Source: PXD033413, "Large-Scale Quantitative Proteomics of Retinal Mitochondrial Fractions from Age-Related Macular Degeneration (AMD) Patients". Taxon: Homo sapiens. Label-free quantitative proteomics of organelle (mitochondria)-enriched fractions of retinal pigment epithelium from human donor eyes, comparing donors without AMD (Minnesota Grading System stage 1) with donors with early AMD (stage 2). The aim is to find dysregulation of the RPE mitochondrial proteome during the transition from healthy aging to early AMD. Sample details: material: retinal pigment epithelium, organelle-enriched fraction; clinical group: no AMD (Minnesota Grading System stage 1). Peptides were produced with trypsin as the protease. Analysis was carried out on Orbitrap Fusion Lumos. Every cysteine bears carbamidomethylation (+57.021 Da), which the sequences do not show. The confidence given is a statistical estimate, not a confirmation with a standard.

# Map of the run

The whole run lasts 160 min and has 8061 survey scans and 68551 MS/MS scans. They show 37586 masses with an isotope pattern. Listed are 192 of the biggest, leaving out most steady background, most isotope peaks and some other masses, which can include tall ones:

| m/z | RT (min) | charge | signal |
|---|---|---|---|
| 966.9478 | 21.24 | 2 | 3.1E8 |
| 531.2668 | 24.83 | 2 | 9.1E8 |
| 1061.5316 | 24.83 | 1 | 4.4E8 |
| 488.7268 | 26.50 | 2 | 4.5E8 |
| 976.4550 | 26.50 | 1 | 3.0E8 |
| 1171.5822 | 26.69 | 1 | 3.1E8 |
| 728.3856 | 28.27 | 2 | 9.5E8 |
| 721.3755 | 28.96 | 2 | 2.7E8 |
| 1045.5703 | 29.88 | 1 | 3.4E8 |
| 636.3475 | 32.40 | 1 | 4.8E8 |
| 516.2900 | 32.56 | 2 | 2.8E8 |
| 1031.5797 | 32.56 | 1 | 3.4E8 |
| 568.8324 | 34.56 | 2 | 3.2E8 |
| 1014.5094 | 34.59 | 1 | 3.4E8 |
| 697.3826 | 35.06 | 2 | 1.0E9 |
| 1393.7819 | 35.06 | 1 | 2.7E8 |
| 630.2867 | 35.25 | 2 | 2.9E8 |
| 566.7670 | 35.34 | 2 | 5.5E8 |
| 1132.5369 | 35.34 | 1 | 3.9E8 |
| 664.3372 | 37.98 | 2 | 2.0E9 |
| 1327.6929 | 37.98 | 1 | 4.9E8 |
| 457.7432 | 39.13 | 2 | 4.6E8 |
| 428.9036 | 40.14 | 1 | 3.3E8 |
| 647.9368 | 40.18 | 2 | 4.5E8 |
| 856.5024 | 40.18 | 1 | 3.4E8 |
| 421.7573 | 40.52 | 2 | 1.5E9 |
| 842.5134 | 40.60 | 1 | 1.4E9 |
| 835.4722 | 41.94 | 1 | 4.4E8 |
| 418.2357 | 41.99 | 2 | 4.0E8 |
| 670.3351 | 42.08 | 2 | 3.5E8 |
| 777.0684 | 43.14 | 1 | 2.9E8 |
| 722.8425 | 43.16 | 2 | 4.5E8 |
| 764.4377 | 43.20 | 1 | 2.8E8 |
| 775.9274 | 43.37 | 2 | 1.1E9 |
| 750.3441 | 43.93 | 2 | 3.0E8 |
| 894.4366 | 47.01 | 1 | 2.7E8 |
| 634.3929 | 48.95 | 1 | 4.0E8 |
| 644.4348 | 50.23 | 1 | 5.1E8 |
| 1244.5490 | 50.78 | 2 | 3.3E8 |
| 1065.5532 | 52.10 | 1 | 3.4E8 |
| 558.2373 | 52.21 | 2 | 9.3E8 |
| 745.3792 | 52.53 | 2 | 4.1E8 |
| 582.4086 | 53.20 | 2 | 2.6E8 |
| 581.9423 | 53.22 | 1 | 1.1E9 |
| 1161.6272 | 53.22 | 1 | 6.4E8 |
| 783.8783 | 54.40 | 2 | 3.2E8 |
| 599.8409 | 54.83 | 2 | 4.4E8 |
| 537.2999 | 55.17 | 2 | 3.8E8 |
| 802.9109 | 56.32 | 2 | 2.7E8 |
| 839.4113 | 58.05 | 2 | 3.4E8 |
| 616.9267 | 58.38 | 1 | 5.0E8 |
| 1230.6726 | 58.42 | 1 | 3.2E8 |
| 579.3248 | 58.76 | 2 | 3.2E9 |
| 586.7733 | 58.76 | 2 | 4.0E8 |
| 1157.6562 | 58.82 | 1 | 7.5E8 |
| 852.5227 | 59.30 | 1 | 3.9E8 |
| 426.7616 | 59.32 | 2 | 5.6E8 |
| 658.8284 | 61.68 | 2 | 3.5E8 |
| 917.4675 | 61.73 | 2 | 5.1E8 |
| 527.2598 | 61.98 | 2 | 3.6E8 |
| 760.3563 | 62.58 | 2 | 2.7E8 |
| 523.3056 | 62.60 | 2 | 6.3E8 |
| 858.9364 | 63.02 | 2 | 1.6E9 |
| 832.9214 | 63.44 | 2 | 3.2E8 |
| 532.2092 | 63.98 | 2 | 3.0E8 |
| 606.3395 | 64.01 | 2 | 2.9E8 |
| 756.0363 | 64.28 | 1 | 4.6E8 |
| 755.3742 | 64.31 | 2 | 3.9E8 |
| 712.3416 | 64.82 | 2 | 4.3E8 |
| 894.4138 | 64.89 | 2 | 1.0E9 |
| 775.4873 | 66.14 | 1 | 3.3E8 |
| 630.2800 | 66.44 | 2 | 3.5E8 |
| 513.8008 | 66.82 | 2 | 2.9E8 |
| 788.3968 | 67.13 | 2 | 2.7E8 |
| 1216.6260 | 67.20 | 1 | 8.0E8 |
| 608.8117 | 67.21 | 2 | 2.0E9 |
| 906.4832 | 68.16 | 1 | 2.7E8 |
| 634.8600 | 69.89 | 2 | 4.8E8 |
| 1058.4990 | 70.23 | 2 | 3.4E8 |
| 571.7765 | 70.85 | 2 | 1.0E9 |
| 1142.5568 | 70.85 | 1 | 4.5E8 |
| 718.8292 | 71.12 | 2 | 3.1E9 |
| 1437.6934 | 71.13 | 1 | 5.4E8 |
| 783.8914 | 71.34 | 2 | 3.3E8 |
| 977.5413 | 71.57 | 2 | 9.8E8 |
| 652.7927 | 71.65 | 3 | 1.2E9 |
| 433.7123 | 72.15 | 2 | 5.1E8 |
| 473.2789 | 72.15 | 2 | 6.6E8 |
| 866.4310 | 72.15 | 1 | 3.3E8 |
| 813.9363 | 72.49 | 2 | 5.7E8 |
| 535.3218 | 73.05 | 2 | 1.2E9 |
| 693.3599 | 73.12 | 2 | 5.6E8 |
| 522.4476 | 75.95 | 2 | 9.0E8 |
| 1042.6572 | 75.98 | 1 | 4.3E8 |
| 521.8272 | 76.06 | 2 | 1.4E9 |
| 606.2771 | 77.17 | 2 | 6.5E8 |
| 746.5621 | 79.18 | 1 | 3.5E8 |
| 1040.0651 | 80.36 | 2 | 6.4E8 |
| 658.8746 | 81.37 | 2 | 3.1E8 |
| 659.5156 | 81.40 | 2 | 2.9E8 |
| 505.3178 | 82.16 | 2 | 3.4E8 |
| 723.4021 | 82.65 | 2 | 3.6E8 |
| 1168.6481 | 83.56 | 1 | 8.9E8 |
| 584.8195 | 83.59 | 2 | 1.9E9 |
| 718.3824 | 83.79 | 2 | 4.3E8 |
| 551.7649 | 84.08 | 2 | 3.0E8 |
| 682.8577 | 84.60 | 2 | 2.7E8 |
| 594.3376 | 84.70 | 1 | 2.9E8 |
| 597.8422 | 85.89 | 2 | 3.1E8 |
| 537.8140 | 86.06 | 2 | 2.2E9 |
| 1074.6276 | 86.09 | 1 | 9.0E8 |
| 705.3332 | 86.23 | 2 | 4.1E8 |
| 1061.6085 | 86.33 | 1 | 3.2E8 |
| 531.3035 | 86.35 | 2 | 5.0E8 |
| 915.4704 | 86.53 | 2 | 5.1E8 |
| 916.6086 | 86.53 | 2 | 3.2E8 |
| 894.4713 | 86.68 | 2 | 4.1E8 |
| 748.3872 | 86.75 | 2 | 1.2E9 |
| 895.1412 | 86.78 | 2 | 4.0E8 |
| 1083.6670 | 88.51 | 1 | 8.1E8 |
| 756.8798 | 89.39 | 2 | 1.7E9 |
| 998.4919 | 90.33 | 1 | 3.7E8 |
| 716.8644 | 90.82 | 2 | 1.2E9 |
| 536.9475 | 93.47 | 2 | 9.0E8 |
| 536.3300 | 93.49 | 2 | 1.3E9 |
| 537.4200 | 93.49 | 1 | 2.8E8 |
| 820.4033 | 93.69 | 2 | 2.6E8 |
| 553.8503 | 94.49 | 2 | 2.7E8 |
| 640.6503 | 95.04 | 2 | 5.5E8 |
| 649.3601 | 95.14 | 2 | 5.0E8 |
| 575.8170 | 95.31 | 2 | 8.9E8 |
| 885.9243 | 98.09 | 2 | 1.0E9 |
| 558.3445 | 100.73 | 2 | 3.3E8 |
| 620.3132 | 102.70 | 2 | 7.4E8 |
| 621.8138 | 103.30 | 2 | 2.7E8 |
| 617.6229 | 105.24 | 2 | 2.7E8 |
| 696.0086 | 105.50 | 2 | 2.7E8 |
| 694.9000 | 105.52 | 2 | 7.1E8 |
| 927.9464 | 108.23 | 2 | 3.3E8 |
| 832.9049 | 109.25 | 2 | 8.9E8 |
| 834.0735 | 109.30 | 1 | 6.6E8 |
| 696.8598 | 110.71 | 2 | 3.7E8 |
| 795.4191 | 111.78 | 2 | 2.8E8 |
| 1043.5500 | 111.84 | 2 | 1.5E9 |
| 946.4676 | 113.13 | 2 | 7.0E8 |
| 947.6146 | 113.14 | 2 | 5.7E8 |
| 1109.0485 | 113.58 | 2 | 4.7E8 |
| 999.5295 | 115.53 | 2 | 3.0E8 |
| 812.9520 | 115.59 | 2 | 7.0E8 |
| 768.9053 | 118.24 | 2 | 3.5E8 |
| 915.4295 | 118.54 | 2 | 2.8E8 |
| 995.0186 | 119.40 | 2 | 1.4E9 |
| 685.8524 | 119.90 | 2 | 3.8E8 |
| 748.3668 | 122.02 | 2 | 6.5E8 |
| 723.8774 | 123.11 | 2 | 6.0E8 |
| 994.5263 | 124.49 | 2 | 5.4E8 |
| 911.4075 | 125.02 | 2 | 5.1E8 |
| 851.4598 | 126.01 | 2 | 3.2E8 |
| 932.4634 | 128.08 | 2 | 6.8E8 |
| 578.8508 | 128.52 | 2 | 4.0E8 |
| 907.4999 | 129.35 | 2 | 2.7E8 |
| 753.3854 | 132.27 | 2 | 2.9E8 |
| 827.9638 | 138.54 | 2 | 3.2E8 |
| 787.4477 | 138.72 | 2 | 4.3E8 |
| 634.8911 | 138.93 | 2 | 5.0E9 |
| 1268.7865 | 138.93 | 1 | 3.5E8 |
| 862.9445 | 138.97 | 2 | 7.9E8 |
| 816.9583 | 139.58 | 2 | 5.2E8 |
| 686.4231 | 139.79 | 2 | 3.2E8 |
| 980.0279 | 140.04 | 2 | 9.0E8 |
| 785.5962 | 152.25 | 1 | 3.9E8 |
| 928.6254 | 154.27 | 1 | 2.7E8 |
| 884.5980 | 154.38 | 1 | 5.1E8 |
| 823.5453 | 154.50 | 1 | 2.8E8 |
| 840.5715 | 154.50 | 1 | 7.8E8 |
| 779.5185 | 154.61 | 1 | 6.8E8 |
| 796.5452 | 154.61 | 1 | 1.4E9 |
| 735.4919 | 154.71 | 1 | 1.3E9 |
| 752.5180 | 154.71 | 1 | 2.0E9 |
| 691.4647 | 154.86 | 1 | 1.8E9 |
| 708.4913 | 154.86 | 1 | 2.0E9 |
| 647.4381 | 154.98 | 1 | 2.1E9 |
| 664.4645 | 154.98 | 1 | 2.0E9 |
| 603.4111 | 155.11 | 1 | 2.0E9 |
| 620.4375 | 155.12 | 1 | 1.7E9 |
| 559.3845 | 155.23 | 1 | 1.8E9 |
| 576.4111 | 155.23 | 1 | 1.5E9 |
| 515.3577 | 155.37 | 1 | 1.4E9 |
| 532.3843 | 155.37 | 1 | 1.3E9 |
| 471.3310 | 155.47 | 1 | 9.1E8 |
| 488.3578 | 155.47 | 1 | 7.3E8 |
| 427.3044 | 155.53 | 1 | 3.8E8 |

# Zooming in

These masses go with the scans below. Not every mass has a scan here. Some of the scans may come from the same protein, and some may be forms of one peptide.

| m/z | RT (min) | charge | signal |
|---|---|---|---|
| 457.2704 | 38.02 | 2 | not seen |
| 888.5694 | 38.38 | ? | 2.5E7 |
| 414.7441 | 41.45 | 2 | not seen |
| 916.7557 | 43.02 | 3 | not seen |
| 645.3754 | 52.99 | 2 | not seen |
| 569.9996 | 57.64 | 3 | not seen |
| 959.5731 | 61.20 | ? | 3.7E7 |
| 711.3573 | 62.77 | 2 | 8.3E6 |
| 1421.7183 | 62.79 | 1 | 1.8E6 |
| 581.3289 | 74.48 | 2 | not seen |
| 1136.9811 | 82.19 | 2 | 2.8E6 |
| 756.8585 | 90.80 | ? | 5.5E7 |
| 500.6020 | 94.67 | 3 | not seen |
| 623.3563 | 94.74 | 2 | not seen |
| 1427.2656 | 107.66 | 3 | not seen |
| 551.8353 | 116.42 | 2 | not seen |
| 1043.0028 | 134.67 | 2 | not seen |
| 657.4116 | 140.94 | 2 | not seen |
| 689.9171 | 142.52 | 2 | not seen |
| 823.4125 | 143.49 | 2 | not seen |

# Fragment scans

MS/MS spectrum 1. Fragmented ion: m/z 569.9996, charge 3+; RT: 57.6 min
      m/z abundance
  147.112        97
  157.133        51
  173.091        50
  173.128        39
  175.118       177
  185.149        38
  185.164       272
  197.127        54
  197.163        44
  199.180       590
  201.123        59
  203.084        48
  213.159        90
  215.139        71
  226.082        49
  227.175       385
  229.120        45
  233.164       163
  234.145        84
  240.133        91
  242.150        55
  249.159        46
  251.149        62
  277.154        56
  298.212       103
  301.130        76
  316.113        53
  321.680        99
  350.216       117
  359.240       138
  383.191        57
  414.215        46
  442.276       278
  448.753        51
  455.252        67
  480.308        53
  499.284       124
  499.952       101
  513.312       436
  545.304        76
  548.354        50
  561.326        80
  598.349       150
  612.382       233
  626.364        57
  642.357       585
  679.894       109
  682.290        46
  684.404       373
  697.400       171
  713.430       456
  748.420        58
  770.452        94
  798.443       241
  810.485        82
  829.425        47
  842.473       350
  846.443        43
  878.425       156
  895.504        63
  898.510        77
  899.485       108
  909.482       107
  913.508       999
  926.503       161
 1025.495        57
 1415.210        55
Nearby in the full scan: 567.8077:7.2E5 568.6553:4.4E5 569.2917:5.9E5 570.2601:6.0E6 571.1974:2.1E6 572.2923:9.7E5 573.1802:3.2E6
Call: VLHYLAIQKPADLAR (confidence 99%)
Ions assigned:
mz,ion
642.36,y6+
185.16,a2+
175.12,y1+
697.40,b6+
359.24,y3+
499.28,y13+++
350.22,b3+
679.89,y12++
298.21,int LAI
321.68,y6++
770.45,y7+
213.16,b2+
810.49,b7+
898.51,y8+
545.30,y5+
748.42,y13++
626.36,b5+
414.22,int LHY
229.12,y4-NH3++

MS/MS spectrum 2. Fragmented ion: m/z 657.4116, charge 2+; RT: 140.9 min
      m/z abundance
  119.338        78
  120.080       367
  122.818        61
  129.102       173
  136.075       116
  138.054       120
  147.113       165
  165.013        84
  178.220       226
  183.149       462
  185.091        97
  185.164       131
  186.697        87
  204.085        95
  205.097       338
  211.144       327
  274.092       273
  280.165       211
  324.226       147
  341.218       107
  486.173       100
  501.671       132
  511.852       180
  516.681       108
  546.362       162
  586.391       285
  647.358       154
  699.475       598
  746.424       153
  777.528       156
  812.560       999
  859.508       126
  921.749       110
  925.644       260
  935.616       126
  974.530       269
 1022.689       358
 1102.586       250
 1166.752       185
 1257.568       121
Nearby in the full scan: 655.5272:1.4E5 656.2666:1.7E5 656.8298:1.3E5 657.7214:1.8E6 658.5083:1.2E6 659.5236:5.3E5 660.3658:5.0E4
Call: FGSPIIILNLVK (confidence 99%)
Ions assigned:
mz,ion
812.56,y7+
699.48,y6+
183.15,int PI-CO
120.08,Imm-F
1022.69,y9+
205.10,b2+
211.14,int PI
586.39,y5+
925.64,y8+
1166.75,y11+
511.85,y9++
129.10,y1-H2O+
147.11,y1+
546.36,y10-H2O++
324.23,int PII
341.22,int ILN
185.09,int SP

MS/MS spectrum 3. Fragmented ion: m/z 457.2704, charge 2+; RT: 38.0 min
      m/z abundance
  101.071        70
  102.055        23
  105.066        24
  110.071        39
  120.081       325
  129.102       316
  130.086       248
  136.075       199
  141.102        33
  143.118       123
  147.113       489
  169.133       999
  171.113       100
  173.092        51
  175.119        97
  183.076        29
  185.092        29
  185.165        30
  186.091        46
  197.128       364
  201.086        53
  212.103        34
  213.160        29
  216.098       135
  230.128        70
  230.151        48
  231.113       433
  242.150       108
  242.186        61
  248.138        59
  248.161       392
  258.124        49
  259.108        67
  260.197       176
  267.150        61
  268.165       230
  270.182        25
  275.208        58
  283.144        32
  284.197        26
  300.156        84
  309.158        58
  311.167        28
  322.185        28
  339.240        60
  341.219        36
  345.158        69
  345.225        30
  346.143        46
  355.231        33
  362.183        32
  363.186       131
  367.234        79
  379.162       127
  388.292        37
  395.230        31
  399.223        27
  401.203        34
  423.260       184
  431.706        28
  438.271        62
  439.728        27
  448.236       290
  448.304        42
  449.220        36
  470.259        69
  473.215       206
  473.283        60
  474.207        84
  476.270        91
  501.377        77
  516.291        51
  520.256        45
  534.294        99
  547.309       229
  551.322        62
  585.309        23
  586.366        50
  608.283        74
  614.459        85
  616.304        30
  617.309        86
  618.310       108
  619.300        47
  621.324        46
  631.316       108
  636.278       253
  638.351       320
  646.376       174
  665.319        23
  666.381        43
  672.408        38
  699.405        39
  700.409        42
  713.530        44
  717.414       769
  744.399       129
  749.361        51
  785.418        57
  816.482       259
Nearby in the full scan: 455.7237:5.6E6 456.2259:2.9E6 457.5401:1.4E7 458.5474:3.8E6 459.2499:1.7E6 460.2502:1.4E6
Call: PVAVALDTK (confidence 90%)
Ions assigned:
mz,ion
169.13,a2+
717.41,y7+
147.11,y1+
248.16,y2+
197.13,b2+
129.10,y1-H2O+
816.48,y8+
130.09,y1-NH3+
268.17,b3+
547.31,y5+
646.38,y6+
363.19,y3+
143.12,int VA-CO
242.15,int AVA
171.11,int VA
476.27,y4+
300.16,int ALD
367.23,b4+
230.13,y4-NH3++
438.27,b5+
339.24,a4+
230.15,y2-H2O+
666.38,b7+
699.41,y7-H2O+
341.22,int VAVA
401.20,int ALDT
355.23,int AVAL
399.22,int VALD
284.20,int VAL
270.18,int VAV
Apparently also in the isolation window: QFSQYIK (2+, m/z 457.24): y2+ 260.20, y3+ 423.26, y4+ 551.32, y5+ 638.35, y6+ 785.42

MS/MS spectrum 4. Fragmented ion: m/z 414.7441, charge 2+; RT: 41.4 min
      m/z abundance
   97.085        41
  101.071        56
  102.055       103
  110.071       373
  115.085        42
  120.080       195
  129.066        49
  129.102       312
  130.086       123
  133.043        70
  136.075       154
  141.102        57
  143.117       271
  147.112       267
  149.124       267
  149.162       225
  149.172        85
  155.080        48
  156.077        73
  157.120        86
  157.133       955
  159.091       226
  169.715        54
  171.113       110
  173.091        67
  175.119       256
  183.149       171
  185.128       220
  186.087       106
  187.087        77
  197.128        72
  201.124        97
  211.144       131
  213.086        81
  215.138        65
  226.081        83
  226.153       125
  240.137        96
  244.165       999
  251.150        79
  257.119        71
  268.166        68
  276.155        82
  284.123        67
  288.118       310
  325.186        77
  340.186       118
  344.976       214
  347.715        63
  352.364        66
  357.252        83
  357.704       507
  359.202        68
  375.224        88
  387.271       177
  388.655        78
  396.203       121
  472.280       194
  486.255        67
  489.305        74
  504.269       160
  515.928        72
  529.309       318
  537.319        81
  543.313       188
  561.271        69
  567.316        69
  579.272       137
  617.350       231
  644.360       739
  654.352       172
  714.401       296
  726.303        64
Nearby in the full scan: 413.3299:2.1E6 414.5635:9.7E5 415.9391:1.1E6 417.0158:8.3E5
Call: ALTADLPK (confidence 99%)
Ions assigned:
mz,ion
244.17,y2+
157.13,a2+
644.36,y6+
129.10,y1-H2O+
288.12,int TAD
147.11,y1+
185.13,b2+
472.28,y4+
543.31,y5+
226.15,y2-H2O+
130.09,y1-NH3+
357.25,y3+
567.32,b6-H2O+
268.17,b3-H2O+

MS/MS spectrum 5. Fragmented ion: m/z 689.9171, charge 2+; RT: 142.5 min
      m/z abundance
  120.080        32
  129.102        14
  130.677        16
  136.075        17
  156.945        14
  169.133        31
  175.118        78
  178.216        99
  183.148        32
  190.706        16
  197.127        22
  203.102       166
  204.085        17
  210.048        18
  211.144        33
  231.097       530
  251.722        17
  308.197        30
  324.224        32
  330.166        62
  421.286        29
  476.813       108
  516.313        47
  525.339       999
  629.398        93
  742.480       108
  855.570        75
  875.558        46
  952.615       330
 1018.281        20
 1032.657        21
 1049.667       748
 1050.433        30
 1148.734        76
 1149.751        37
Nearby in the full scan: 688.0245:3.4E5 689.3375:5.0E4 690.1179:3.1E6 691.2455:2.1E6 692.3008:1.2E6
Call: TEVPPLLLILDR (confidence 99%)
Ions assigned:
mz,ion
525.34,y9++
1049.67,y9+
231.10,b2+
952.62,y8+
203.10,a2+
742.48,y6+
476.81,y8++
629.40,y5+
175.12,y1+
1148.73,y10+
855.57,y7+
330.17,b3+
516.31,y4+
211.14,int PL
183.15,int PL-CO
169.13,int VP-CO
308.20,int PPL
197.13,int VP
1032.66,y9-NH3+

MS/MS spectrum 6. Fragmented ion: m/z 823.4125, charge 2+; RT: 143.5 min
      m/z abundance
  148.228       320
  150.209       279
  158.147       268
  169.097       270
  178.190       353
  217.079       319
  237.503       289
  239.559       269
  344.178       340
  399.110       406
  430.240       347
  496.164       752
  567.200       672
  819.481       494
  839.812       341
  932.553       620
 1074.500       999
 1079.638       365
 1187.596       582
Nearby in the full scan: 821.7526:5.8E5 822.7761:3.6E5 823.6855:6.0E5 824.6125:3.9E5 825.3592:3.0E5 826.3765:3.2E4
Call: [Gln->pyro-Glu]-QDGDPAFLYLLSAPR (confidence 90%)
Ions assigned:
mz,ion
496.16,b5+
567.20,b6+
932.55,y8+
819.48,y7+
399.11,b4+
1079.64,y9+
430.24,y4+
169.10,int PA

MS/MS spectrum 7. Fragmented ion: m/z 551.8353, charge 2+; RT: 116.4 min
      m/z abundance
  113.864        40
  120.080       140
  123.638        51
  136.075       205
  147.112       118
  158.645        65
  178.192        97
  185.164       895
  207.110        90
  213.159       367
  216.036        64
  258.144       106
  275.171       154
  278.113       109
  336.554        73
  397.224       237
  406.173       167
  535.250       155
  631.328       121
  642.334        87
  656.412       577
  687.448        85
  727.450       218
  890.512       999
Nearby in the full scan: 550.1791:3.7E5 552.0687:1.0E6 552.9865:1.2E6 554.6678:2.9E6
Call: VLYAPWLLK (confidence 99%)
Ions assigned:
mz,ion
890.51,y7+
185.16,a2+
656.41,y5+
213.16,b2+
397.22,int PWL
727.45,y6+
136.08,Imm-Y
147.11,y1+

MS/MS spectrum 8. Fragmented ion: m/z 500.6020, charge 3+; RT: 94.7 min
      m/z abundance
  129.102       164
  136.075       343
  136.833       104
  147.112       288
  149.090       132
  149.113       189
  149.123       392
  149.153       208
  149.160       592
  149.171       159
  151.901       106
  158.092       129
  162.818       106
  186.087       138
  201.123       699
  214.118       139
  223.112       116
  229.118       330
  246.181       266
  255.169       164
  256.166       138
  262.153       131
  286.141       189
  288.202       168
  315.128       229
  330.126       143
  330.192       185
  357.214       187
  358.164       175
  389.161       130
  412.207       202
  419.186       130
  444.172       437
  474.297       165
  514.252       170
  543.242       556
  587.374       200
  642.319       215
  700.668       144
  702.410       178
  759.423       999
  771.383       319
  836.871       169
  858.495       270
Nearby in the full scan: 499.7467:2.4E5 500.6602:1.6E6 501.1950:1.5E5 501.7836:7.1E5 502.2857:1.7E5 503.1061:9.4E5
Call: NAEEVVVGDLVEVK (confidence 99%)
Ions assigned:
mz,ion
759.42,y7+
201.12,int EV-CO
543.24,b5+
444.17,b4+
229.12,int EV
147.11,y1+
858.50,y8+
246.18,y2+
315.13,b3+
642.32,b6+
587.37,y5+
286.14,int GDL
357.21,y3-H2O+
702.41,y6+
474.30,y4+
129.10,y1-H2O+
256.17,int VVG
186.09,b2+
158.09,a2+

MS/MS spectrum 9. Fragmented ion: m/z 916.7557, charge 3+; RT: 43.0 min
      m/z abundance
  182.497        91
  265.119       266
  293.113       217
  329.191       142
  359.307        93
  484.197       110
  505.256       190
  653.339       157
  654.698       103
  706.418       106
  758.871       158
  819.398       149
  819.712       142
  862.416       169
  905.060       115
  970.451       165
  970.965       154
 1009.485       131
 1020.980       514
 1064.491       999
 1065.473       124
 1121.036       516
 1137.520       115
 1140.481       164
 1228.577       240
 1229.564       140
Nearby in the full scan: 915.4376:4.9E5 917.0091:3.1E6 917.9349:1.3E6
Call: YESQLSTNEEKVDTDDRTEGYLR (confidence 90%)
Ions assigned:
mz,ion
1064.49,y18++
1121.04,y19++
1020.98,y17++
265.12,a2+
1228.58,y21++
293.11,b2+
505.26,y8++
970.45,y16++

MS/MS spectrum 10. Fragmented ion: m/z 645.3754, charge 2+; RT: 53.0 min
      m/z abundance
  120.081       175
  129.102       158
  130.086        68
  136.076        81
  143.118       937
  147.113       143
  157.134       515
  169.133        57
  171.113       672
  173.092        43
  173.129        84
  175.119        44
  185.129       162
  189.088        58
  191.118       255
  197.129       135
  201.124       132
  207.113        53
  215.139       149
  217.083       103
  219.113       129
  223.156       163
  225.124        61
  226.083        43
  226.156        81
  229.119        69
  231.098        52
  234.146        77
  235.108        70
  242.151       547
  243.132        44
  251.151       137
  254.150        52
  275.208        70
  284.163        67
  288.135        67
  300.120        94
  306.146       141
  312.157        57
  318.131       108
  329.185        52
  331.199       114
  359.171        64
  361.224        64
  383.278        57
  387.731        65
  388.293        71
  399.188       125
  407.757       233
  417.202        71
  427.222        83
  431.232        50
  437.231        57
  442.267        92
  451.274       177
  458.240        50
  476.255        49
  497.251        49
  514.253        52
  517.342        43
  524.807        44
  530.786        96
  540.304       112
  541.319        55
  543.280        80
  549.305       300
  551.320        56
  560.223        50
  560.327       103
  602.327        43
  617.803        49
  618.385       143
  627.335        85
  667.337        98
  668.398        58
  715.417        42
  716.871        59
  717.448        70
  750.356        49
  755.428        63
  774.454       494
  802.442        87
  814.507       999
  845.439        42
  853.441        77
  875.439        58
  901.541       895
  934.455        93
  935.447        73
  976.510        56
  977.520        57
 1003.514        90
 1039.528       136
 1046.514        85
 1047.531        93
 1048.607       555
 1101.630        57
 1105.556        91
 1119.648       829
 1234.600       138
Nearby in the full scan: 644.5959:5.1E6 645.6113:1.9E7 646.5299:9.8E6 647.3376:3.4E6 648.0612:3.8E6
Call: AVAFSPVTELKK (confidence 99%)
Ions assigned:
mz,ion
814.51,y7+
143.12,a2+
901.54,y8+
1119.65,y10+
171.11,b2+
1048.61,y9+
242.15,b3+
191.12,int AF-CO
407.76,y7++
451.27,y8++
120.08,Imm-F
129.10,y1-H2O+
147.11,y1+
618.39,y5+
306.15,int AFS
197.13,int PV
201.12,int VT
219.11,int AF
540.30,int PVTEL
560.33,y10++
442.27,y8-H2O++
173.13,int VT-CO
427.22,int PVTE
388.29,y3+
717.45,y6+
275.21,y2+
235.11,int FS
130.09,y1-NH3+
284.16,int SPV
288.14,int AFS-H2O
668.40,int PVTELK
169.13,int PV-CO
1101.63,y10-H2O+
551.32,y10-H2O++
207.11,int FS-CO
231.10,int TE
431.23,int FSPV
458.24,b5-H2O+
476.26,b5+
524.81,y9++
517.34,y4+
Apparently also in the isolation window: ALSETVVEESDPKPAFSK (3+, m/z 645.33): b2+ 185.13, y2+ 234.15, y5+ 549.31, y7+ 774.45, y9+ 976.51, y10+ 1105.56, y11+ 1234.60

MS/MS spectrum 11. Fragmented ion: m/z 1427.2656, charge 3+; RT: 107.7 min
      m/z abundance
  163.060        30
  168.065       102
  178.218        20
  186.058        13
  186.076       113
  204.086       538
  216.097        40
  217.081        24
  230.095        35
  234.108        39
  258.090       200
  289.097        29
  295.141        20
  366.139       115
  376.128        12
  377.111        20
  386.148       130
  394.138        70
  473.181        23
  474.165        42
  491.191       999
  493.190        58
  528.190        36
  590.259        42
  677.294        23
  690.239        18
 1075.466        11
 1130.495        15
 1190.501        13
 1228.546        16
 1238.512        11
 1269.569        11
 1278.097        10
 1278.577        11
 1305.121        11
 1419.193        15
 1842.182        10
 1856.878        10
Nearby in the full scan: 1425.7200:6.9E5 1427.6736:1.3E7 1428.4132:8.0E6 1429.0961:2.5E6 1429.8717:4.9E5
Call: unidentified

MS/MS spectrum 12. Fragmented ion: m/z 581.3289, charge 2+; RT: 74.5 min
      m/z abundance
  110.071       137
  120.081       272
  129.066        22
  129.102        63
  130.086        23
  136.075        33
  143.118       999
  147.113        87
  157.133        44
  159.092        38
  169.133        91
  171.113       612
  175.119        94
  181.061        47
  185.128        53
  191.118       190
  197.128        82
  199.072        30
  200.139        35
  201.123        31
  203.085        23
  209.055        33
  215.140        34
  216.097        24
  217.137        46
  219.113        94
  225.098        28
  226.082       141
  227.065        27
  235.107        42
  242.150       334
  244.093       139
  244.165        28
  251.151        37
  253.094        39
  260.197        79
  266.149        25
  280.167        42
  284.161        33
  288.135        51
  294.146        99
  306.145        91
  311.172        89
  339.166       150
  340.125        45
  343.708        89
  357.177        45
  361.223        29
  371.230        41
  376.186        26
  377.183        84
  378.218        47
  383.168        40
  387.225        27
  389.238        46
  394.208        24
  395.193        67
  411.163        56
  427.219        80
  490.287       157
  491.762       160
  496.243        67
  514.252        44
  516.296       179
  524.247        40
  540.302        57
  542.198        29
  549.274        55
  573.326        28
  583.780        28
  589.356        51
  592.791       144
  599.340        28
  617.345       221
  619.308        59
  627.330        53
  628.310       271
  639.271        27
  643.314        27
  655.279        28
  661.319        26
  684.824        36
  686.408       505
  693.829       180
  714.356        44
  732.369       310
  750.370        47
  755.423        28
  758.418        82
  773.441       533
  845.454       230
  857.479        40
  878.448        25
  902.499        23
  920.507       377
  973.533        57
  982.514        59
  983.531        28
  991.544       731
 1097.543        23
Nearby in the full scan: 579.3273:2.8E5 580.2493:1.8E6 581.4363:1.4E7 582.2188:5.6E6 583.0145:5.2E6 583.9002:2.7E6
Relative to scan 10, the neutral mass is about 128.09 Da lighter. Recurring here: scan 10's b2+, b3+ and y1+. Moved by the same mass: scan 10's y3+ to 260.20 (y2+ here), y4+ to 389.24 (y3+ here), y5+ to 490.29 (y4+ here), y6+ to 589.36 (y5+ here), y7+ to 686.41 (y6+ here).
Call: AVAFSPVTELK (confidence 99%)
Ions assigned:
mz,ion
143.12,a2+
991.54,y9+
171.11,b2+
773.44,y7+
686.41,y6+
920.51,y8+
242.15,b3+
120.08,Imm-F
191.12,int AF-CO
490.29,y4+
219.11,int AF
169.13,int PV-CO
306.15,int AFS
343.71,y6++
147.11,y1+
197.13,int PV
427.22,int PVTE
260.20,y2+
129.10,y1-H2O+
540.30,int PVTEL
973.53,y9-H2O+
589.36,y5+
288.14,int AFS-H2O
378.22,y7-H2O++
389.24,y3+
235.11,int FS
371.23,y3-H2O+
284.16,int SPV
201.12,int VT
387.23,y7++
266.15,int SPV-H2O
902.50,y8-H2O+
130.09,y1-NH3+

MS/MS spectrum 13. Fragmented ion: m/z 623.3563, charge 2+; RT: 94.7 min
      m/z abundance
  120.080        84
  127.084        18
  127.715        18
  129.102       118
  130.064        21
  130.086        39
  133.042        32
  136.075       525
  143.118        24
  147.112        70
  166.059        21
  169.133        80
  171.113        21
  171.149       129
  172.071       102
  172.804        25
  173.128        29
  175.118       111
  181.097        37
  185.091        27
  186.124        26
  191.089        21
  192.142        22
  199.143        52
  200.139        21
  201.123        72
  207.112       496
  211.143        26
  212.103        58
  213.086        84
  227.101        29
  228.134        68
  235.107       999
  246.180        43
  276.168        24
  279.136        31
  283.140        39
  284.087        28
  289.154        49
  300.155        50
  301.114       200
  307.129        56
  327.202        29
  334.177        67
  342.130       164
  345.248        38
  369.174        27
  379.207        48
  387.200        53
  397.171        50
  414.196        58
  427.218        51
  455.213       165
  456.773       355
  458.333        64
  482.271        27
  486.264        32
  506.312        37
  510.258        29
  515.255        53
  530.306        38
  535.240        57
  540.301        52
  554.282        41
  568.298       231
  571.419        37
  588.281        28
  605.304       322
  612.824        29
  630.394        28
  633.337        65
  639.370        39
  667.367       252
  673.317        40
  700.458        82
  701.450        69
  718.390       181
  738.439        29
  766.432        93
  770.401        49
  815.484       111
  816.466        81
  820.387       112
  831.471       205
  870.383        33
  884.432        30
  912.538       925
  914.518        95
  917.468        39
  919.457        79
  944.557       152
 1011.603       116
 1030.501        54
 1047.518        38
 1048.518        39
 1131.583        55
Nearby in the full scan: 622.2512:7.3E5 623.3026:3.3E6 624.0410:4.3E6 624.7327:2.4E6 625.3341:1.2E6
Call: YAVPDEILVVK (confidence 99%)
Ions assigned:
mz,ion
235.11,b2+
912.54,y8+
136.08,Imm-Y
207.11,a2+
456.77,y8++
667.37,int PDEILV
568.30,int PDEIL
455.21,int PDEI
342.13,int PDE
171.15,int VV-CO
129.10,y1-H2O+
1011.60,y9+
815.48,y7+
213.09,int PD
700.46,y6+
147.11,y1+
334.18,b3+
458.33,y4+
199.14,int VV
246.18,y2+
130.09,y1-NH3+
345.25,y3+
571.42,y5+
506.31,y9++
185.09,int PD-CO
143.12,int AV-CO
171.11,int AV
Apparently also in the isolation window: NGELLLPEGFR (2+, m/z 622.83): b2+ 172.07, y1+ 175.12, b3+ 301.11, y3+ 379.21, b4+ 414.20, y5+ 605.30, y6+ 718.39, y7+ 831.47, y8+ 944.56

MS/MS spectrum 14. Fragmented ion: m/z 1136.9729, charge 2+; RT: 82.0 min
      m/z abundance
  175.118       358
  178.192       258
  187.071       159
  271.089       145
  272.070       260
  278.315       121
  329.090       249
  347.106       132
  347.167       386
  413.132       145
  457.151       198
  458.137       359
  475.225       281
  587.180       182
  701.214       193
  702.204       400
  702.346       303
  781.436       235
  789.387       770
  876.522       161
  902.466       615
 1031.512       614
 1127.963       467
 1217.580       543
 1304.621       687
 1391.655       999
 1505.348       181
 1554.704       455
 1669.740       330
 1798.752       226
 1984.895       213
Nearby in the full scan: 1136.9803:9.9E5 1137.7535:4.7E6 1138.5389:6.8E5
Call: QCGEEDYSSWELSNLQGDR (confidence 99%)
Ions assigned:
mz,ion
1391.66,y12+
789.39,y7+
1304.62,y11+
902.47,y8+
1031.51,y9+
1217.58,y10+
1127.96,p-H2O++
1554.70,y13+
702.20,b6-NH3+
347.17,y3+
458.14,b4-NH3+
175.12,y1+
1669.74,y14+
702.35,y6+
475.23,y4+
272.07,b2-NH3+
329.09,b3-NH3+
457.15,b4-H2O+
701.21,b6-H2O+
587.18,b5-NH3+
187.07,int GE
271.09,b2-H2O+

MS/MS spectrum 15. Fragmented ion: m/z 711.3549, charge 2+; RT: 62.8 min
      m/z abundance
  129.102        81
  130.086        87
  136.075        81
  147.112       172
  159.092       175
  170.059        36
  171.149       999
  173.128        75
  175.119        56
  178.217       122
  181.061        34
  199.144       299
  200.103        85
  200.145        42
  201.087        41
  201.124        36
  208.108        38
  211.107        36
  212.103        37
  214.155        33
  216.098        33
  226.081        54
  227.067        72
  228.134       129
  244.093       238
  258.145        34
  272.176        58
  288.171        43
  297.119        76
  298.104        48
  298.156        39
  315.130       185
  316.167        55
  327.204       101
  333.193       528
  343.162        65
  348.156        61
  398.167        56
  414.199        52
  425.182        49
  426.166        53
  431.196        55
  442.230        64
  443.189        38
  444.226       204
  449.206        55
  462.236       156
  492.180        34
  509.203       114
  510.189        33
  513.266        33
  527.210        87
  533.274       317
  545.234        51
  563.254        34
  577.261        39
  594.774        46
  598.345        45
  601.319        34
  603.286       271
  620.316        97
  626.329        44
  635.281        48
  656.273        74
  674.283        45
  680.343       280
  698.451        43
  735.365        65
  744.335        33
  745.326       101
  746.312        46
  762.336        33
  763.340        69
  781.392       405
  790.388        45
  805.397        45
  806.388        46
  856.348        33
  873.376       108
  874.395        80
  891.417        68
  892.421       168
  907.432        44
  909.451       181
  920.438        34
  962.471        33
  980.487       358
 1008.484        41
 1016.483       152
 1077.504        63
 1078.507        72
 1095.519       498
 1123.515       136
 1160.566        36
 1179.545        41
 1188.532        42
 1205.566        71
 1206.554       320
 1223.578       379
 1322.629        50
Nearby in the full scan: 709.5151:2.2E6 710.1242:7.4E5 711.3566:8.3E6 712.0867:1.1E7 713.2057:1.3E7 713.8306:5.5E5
Call: VVQDAQTFAEWK (confidence 99%)
Ions assigned:
mz,ion
171.15,a2+
333.19,y2+
1095.52,y9+
781.39,y6+
1223.58,y10+
980.49,y8+
1206.55,y10-NH3+
533.27,y4+
199.14,b2+
680.34,y5+
603.29,y10-H2O++
244.09,int QD
444.23,y3-H2O+
315.13,int QDA
909.45,y7+
159.09,Imm-W
147.11,y1+
892.42,y7-NH3+
462.24,y3+
228.13,int VQ
327.20,b3+
130.09,y1-NH3+
200.10,int AQ
129.10,y1-H2O+
1078.51,y9-H2O+ M+1
1205.57,y10-H2O+
343.16,int VQD
442.23,b4+
1077.50,y9-H2O+
348.16,int FAE
449.21,int TFAE
316.17,y2-NH3+
414.20,int VQDA
1322.63,y11+
200.15,b2+ M+1
201.09,int AE
443.19,int QDAQ
216.10,int QD-CO
962.47,y8-H2O+
513.27,b5+

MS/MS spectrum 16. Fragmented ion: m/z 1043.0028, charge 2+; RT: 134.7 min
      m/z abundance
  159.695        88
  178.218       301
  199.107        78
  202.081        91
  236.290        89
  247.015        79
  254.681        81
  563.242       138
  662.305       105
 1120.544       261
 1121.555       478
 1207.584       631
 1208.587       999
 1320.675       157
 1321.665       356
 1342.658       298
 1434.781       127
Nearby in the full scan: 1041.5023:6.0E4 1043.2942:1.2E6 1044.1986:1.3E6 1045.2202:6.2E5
Call: SNFDSTLISPNSVFSQWR (confidence 60%) / something else (confidence 40%)
Ions assigned:
mz,ion
1207.58,y10+
1120.54,y9+
1320.68,y11+
202.08,b2+

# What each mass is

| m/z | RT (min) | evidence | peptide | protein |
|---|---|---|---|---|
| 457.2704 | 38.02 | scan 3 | PVAVALDTK | - |
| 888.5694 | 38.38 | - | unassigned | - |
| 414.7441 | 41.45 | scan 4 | ALTADLPK | FARP2 |
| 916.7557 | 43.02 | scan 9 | YESQLSTNEEKVDTDDRTEGYLR | SLC39A6 |
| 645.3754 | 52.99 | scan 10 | AVAFSPVTELKK | PFKL |
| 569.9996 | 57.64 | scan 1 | VLHYLAIQKPADLAR | RAB3GAP1 |
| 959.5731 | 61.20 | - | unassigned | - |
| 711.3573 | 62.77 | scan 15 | VVQDAQTFAEWK | NAGA |
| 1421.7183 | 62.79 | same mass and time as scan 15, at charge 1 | VVQDAQTFAEWK | NAGA |
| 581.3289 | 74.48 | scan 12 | AVAFSPVTELK | PFKL |
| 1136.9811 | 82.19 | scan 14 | QCGEEDYSSWELSNLQGDR | SORCS2 |
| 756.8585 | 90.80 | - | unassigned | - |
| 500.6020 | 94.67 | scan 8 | NAEEVVVGDLVEVK | ATP1A1 (or a close relative) |
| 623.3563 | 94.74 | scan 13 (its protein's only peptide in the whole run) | YAVPDEILVVK | ACSS1 (rests on one peptide) |
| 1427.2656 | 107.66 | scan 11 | unassigned | - |
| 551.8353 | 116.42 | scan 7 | VLYAPWLLK | MFSD3 |
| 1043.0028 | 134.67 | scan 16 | SNFDSTLISPNSVFSQWR (uncertain) | TYRP1, if the peptide is right |
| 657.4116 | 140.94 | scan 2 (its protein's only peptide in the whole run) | FGSPIIILNLVK | FIG4 (rests on one peptide) |
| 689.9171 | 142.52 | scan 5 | TEVPPLLLILDR | VPS45 |
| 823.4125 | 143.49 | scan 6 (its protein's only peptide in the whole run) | [Gln->pyro-Glu]-QDGDPAFLYLLSAPR | SHARPIN (rests on one peptide) |

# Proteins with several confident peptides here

- Scans 10 and 12: 2 peptides of ATP-dependent 6-phosphofructokinase, liver type (PFKL, P17858). These scans cover residues 716-727 of its 780 residues.